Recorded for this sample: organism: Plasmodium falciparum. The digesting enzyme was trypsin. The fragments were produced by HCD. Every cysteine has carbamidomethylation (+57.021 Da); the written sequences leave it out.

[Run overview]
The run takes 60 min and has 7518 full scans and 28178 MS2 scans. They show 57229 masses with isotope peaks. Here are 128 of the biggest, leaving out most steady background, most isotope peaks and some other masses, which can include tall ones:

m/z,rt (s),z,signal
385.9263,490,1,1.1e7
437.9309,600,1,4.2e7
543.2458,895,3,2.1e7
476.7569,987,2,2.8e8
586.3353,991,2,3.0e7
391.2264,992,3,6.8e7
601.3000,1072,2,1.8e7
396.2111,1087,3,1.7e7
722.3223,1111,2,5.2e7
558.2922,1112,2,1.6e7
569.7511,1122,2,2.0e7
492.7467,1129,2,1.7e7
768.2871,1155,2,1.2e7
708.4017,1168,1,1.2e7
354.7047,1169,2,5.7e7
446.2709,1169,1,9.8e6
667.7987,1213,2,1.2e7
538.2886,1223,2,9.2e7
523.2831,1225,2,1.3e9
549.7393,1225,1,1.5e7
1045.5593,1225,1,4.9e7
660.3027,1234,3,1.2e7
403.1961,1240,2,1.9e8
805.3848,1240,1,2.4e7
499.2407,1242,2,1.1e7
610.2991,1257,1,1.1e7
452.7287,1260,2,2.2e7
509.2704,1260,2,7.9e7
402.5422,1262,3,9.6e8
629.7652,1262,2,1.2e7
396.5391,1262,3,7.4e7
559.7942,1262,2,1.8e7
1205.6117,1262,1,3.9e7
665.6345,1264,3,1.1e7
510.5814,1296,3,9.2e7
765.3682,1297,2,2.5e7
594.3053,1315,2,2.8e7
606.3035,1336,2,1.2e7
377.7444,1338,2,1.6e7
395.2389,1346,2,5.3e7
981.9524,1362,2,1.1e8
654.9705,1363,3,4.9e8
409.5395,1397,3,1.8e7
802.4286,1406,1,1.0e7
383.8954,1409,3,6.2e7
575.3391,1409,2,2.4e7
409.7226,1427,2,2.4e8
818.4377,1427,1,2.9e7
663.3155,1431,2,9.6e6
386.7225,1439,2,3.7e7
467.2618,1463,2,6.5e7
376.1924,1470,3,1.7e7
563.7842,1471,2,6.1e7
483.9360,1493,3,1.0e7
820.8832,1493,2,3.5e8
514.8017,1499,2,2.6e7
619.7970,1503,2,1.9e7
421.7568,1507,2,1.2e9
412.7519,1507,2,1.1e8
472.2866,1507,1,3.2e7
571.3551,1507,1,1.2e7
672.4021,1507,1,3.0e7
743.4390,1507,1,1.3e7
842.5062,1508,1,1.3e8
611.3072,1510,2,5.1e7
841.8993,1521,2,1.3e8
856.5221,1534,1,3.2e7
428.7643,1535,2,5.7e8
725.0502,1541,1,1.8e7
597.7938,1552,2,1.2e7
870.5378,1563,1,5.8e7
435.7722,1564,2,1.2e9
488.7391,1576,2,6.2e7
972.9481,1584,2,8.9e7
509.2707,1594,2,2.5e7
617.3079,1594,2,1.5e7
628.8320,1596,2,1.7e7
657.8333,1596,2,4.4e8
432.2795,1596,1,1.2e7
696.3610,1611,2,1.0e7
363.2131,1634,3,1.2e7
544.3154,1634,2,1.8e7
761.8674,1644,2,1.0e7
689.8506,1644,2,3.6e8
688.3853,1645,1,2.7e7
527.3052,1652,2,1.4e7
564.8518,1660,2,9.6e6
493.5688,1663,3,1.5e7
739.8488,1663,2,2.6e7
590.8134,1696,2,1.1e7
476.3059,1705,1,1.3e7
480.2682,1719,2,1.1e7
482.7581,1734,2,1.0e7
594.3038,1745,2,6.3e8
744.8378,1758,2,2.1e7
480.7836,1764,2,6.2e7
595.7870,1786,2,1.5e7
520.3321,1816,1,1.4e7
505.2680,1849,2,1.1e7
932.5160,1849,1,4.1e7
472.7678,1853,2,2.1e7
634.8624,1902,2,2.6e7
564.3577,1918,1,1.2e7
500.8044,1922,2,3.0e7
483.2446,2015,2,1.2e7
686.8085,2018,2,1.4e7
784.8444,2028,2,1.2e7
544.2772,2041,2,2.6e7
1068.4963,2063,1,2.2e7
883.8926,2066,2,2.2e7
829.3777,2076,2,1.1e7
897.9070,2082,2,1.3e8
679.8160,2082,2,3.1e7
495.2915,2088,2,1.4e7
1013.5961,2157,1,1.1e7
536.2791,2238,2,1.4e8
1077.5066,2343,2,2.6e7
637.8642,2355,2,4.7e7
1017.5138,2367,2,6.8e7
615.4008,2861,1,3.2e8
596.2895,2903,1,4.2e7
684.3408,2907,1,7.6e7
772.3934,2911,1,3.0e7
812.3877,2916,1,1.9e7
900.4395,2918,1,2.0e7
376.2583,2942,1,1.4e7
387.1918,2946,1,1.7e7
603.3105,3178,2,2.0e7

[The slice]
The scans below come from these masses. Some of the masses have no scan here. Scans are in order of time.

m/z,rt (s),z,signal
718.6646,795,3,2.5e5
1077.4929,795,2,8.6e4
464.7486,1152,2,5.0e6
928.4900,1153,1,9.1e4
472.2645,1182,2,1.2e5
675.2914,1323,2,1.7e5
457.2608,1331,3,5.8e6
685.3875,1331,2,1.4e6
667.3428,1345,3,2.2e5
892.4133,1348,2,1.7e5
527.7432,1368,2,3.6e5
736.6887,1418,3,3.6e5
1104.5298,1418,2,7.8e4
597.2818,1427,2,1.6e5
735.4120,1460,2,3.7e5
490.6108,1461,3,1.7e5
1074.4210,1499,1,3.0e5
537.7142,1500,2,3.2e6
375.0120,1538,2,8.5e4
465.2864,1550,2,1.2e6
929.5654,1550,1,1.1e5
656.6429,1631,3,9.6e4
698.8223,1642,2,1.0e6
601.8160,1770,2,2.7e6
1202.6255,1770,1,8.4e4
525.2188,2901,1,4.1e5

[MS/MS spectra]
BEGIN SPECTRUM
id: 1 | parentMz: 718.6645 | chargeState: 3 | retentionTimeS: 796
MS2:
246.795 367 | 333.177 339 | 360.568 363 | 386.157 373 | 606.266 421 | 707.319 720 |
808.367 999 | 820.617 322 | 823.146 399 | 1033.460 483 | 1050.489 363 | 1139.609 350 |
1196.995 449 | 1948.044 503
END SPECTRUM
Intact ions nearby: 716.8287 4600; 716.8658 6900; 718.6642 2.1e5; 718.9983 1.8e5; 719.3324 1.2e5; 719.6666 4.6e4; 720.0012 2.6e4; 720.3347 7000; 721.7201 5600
Annotated peaks:
333.18,y3
606.27,y6
707.32,y7
808.37,y8
1050.49,y10
1033.46,b11
Putative IDs:
1. KEEATASTSGAANQTTGTDADK | 90%

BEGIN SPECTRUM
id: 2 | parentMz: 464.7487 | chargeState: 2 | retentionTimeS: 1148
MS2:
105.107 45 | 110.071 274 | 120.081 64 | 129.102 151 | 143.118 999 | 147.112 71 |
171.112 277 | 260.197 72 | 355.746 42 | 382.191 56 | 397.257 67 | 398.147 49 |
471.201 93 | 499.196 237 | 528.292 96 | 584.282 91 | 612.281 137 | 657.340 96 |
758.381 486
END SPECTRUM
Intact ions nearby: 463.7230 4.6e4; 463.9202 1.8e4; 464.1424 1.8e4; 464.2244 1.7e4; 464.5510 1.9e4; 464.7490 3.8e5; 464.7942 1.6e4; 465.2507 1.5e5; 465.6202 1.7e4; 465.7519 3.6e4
Annotated peaks:
147.11,y1
260.20,y2
397.26,y3
528.29,y4
657.34,y5
758.38,y6
171.11,b2
129.10,y1-H2O
143.12,a2
382.19,MHL internal
398.15,EMH internal
499.20,TEMH internal
110.07,H immonium
Putative IDs:
1. AVTEMHLK | 99%

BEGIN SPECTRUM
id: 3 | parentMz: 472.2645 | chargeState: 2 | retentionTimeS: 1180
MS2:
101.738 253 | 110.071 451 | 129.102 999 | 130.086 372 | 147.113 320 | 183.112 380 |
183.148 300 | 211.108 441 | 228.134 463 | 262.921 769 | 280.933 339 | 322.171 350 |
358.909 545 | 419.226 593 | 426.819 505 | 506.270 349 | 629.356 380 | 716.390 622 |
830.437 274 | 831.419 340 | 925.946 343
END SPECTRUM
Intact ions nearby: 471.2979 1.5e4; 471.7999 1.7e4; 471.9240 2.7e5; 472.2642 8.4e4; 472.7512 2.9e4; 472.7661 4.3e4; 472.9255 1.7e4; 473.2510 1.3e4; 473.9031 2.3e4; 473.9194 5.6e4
Annotated peaks:
147.11,y1
419.23,y4
629.36,y6
716.39,y7
830.44,y8
228.13,b2
129.10,y1-H2O
130.09,y1-NH3
211.11,b2-NH3
Putative IDs:
1. INSPIGTNK | 95%

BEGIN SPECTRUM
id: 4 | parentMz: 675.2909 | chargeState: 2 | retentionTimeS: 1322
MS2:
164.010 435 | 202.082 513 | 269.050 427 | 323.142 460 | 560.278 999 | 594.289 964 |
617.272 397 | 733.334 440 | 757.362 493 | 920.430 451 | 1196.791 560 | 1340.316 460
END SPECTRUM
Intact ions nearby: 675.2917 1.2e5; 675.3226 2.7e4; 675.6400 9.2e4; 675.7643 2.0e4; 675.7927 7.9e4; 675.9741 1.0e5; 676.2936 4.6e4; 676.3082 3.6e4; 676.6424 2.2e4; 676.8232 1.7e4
Annotated peaks:
594.29,y5
757.36,y6
920.43,y7
202.08,b2
Putative IDs:
1. SNNNYYFGNEK | 90%

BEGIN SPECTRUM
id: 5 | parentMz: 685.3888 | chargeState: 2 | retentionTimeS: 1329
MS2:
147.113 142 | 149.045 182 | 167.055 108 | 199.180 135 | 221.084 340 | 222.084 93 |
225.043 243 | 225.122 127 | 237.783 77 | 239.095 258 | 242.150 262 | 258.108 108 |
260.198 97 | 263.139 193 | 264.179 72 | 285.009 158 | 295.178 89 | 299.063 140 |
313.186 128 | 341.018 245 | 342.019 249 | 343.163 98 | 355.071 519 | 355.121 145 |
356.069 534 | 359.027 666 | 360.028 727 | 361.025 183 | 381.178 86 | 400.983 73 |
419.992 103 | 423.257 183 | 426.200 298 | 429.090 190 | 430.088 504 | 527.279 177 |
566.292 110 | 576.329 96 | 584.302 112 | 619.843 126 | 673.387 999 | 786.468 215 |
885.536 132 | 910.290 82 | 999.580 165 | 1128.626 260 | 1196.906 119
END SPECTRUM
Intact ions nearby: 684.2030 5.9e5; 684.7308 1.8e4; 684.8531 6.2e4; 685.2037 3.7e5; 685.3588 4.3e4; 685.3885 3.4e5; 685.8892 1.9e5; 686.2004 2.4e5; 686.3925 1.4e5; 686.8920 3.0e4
Annotated peaks:
147.11,y1
576.33,y5
673.39,y6
786.47,y7
885.54,y8
999.58,y9
1128.63,y10
242.15,b2
584.30,b5
619.84,y11-H2O^2
225.12,b2-NH3
566.29,b5-H2O
295.18,PSK-H2O internal
313.19,PSK internal
343.16,ENV internal
527.28,PSKVD internal
Putative IDs:
1. IQENVIPSKVDK | 99%

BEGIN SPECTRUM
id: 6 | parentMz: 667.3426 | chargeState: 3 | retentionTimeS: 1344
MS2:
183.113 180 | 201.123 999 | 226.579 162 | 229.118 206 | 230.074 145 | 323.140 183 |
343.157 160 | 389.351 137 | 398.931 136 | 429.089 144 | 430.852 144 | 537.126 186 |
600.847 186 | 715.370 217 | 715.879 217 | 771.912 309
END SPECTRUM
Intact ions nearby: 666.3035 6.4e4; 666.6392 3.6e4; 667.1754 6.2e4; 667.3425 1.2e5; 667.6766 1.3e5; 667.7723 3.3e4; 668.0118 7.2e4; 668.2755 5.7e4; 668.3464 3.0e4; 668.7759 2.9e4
Annotated peaks:
715.37,y12^2
771.91,y13^2
229.12,b2
343.16,b3
201.12,a2
230.07,ND internal
Putative IDs:
1. DLNDINDSNIRNNINKK | 90%

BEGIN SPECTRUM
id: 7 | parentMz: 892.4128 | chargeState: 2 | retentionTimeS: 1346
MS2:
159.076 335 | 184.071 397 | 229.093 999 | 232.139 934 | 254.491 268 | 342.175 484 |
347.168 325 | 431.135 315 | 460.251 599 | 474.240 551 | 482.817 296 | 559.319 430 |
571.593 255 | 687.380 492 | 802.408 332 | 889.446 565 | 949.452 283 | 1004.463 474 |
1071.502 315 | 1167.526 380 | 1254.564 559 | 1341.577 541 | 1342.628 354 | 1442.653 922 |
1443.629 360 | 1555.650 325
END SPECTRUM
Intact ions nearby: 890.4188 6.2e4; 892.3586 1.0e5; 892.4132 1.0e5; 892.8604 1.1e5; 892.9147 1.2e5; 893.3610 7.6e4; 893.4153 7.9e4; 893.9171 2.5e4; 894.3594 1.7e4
Annotated peaks:
474.24,y4
802.41,y7
889.45,y8
1004.46,y9
1167.53,y10
1254.56,y11
1341.58,y12
1442.65,y13
229.09,b2
342.18,b3
Putative IDs:
1. NNLTSSYDSTNIGNQR | 99%

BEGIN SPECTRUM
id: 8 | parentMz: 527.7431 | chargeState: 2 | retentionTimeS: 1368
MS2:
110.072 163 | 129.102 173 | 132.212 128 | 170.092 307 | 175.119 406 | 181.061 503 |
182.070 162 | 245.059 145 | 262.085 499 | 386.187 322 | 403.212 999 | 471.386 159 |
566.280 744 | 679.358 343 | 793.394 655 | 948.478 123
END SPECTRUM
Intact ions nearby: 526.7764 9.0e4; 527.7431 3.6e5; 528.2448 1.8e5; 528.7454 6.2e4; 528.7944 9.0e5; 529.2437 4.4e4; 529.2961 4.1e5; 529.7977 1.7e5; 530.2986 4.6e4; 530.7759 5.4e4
Annotated peaks:
175.12,y1
403.21,y3
566.28,y4
679.36,y5
793.39,y6
262.09,b2
386.19,y3-NH3
245.06,b2-NH3
Putative IDs:
1. NM[Oxidation]NIYPMR | 99%

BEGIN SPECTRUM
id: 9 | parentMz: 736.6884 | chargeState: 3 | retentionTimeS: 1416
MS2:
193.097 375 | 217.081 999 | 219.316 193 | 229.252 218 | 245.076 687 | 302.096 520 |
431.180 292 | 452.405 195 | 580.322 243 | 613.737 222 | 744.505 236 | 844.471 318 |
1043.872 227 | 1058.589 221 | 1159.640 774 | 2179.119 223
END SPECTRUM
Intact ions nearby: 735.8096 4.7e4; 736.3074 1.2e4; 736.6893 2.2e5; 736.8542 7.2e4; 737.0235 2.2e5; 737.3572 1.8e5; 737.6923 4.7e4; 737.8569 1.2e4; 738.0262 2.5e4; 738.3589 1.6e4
Annotated peaks:
844.47,y7
1058.59,y9
1159.64,y10
580.32,y10^2
245.08,b2
302.10,b3
217.08,a2
Putative IDs:
1. DEGYNNENITTLNNKNNLK | 90%

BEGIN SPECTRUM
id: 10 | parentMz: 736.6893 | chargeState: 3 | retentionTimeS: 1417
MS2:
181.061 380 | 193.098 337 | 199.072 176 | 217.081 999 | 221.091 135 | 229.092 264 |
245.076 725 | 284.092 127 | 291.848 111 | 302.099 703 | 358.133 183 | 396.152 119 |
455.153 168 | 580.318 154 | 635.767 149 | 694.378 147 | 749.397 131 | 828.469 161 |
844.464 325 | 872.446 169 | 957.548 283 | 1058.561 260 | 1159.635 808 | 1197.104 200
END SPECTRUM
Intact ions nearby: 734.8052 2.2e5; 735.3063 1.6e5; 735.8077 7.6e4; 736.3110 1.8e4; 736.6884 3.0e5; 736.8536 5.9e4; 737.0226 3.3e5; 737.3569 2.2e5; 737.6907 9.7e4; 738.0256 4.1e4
Same precursor as scan 9 and at about the same time. Recurring here: that scan's b2, b3, y7, y10 and y10^2.
Annotated peaks:
844.46,y7
957.55,y8
1159.64,y10
580.32,y10^2
872.45,y15^2
245.08,b2
302.10,b3
749.40,y13-H2O^2
284.09,b3-H2O
217.08,a2
193.10,GY-CO internal
221.09,GY internal
229.09,NN internal
358.13,NNE internal
Putative IDs:
1. DEGYNNENITTLNNKNNLK | 90%

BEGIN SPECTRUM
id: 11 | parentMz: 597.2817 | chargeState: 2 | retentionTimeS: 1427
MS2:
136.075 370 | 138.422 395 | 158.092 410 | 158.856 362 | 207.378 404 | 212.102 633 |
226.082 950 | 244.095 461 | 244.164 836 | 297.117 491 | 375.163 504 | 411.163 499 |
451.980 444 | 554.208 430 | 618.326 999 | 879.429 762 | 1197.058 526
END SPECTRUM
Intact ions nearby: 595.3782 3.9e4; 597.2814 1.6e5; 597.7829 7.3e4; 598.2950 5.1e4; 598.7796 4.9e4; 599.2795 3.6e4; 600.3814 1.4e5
Annotated peaks:
244.16,y2
618.33,y5
879.43,y8
244.10,b2
226.08,b2-H2O
297.12,b3-H2O
411.16,b5-H2O
212.10,PN internal
136.08,Y immonium
Putative IDs:
1. ENAGGFPNYPK | 90%

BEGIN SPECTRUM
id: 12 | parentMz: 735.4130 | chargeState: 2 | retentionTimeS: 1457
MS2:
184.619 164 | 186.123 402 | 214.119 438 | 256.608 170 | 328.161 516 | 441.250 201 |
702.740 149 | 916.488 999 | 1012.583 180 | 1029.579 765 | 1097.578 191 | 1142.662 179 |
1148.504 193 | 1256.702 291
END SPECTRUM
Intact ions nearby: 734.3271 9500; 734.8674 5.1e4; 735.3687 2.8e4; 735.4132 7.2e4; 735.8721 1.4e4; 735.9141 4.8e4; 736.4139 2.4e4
Annotated peaks:
916.49,y8
1029.58,y9
1142.66,y10
1256.70,y11
214.12,b2
328.16,b3
441.25,b4
186.12,a2
Putative IDs:
1. NVNILGTNNNIKR | 90%

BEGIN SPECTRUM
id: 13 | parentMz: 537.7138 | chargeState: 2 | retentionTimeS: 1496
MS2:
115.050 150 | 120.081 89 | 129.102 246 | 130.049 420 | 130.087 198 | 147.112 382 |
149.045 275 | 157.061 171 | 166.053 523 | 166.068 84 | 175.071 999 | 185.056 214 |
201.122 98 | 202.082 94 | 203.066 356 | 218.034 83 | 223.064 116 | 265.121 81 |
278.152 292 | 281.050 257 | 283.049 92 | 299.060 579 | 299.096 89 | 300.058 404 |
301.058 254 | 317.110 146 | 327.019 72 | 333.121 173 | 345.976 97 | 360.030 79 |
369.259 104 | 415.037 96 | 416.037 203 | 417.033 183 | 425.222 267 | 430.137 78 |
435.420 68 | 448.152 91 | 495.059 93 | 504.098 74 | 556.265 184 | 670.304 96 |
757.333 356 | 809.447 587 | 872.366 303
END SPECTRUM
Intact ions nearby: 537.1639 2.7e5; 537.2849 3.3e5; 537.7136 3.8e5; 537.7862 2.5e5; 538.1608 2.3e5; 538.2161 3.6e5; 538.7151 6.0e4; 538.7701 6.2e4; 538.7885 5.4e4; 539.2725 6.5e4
Annotated peaks:
147.11,y1
278.15,y2
425.22,y3
556.27,y4
670.30,y5
757.33,y6
872.37,y7
203.07,b2
129.10,y1-H2O
130.09,y1-NH3
185.06,b2-H2O
175.07,a2
299.10,DSN-H2O internal
317.11,DSN internal
333.12,SNM internal
448.15,DSNM internal
120.08,F immonium
Putative IDs:
1. DSDSNMFMK | 99%

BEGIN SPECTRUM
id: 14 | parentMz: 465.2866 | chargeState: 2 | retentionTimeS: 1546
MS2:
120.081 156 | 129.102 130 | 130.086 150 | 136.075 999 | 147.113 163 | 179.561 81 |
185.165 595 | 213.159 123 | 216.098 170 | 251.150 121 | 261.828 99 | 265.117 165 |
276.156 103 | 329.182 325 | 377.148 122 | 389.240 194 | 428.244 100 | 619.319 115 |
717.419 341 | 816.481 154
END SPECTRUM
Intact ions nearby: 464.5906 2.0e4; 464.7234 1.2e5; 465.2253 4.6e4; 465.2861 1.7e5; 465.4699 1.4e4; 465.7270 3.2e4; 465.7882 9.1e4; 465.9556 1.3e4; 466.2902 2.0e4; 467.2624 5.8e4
Annotated peaks:
147.11,y1
276.16,y2
389.24,y3
717.42,y6
816.48,y7
213.16,b2
428.24,b4
129.10,y1-H2O
130.09,y1-NH3
185.17,a2
216.10,TN internal
329.18,TNI internal
Putative IDs:
1. IVTNIIEK | 99%

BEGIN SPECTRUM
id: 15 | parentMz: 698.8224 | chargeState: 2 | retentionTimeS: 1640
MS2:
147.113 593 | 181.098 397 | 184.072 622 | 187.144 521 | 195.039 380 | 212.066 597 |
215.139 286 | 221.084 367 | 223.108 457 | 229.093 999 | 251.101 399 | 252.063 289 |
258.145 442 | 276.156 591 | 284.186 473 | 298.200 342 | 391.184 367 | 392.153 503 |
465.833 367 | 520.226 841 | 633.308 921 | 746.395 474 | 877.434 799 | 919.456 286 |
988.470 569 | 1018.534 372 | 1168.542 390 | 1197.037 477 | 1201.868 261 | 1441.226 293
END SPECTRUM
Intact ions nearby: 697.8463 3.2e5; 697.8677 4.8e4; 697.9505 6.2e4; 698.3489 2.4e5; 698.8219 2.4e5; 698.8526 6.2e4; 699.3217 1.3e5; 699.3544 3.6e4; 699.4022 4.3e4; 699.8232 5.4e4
Annotated peaks:
147.11,y1
276.16,y2
391.18,y3
520.23,y4
633.31,y5
746.40,y6
1168.54,y9
229.09,b2
392.15,b3
877.43,b7
258.15,y2-H2O
212.07,b2-NH3
988.47,b8-H2O
Putative IDs:
1. NNYQMIIEDEK | 99%

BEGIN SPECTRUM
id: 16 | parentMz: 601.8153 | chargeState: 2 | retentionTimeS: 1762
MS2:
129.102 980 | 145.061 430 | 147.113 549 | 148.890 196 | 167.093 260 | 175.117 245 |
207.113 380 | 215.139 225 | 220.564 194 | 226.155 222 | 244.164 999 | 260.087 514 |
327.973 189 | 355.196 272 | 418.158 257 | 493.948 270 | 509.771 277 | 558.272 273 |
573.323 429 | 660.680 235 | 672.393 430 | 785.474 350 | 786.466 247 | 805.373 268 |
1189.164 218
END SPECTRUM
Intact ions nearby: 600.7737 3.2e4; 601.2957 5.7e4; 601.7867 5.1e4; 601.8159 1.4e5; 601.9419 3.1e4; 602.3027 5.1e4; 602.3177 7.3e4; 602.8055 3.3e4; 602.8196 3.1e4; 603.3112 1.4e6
Annotated peaks:
147.11,y1
244.16,y2
573.32,y5
672.39,y6
785.47,y7
145.06,b2
260.09,b3
418.16,b5
129.10,y1-H2O
226.16,y2-H2O
355.20,y3-H2O
Putative IDs:
1. SGDSALVSLEPK | 99%

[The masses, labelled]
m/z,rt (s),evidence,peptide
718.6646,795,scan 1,KEEATASTSGAANQTTGTDADK
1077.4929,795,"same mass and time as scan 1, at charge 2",KEEATASTSGAANQTTGTDADK
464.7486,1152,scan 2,AVTEMHLK
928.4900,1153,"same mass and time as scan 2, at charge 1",AVTEMHLK
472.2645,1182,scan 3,INSPIGTNK
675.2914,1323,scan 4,SNNNYYFGNEK
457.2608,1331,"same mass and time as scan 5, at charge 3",IQENVIPSKVDK
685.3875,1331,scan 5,IQENVIPSKVDK
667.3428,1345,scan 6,DLNDINDSNIRNNINKK
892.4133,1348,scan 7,NNLTSSYDSTNIGNQR
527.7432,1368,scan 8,NM[Oxidation]NIYPMR
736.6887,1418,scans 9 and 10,DEGYNNENITTLNNKNNLK
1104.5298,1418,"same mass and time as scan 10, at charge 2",DEGYNNENITTLNNKNNLK
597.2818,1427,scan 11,ENAGGFPNYPK
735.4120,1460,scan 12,NVNILGTNNNIKR
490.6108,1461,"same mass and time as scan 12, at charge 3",NVNILGTNNNIKR
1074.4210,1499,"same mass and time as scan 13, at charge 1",DSDSNMFMK
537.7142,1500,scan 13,DSDSNMFMK
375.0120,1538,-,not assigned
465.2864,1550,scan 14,IVTNIIEK
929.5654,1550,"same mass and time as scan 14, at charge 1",IVTNIIEK
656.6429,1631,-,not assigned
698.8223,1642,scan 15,NNYQMIIEDEK
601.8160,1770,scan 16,SGDSALVSLEPK
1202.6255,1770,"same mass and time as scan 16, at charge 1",SGDSALVSLEPK
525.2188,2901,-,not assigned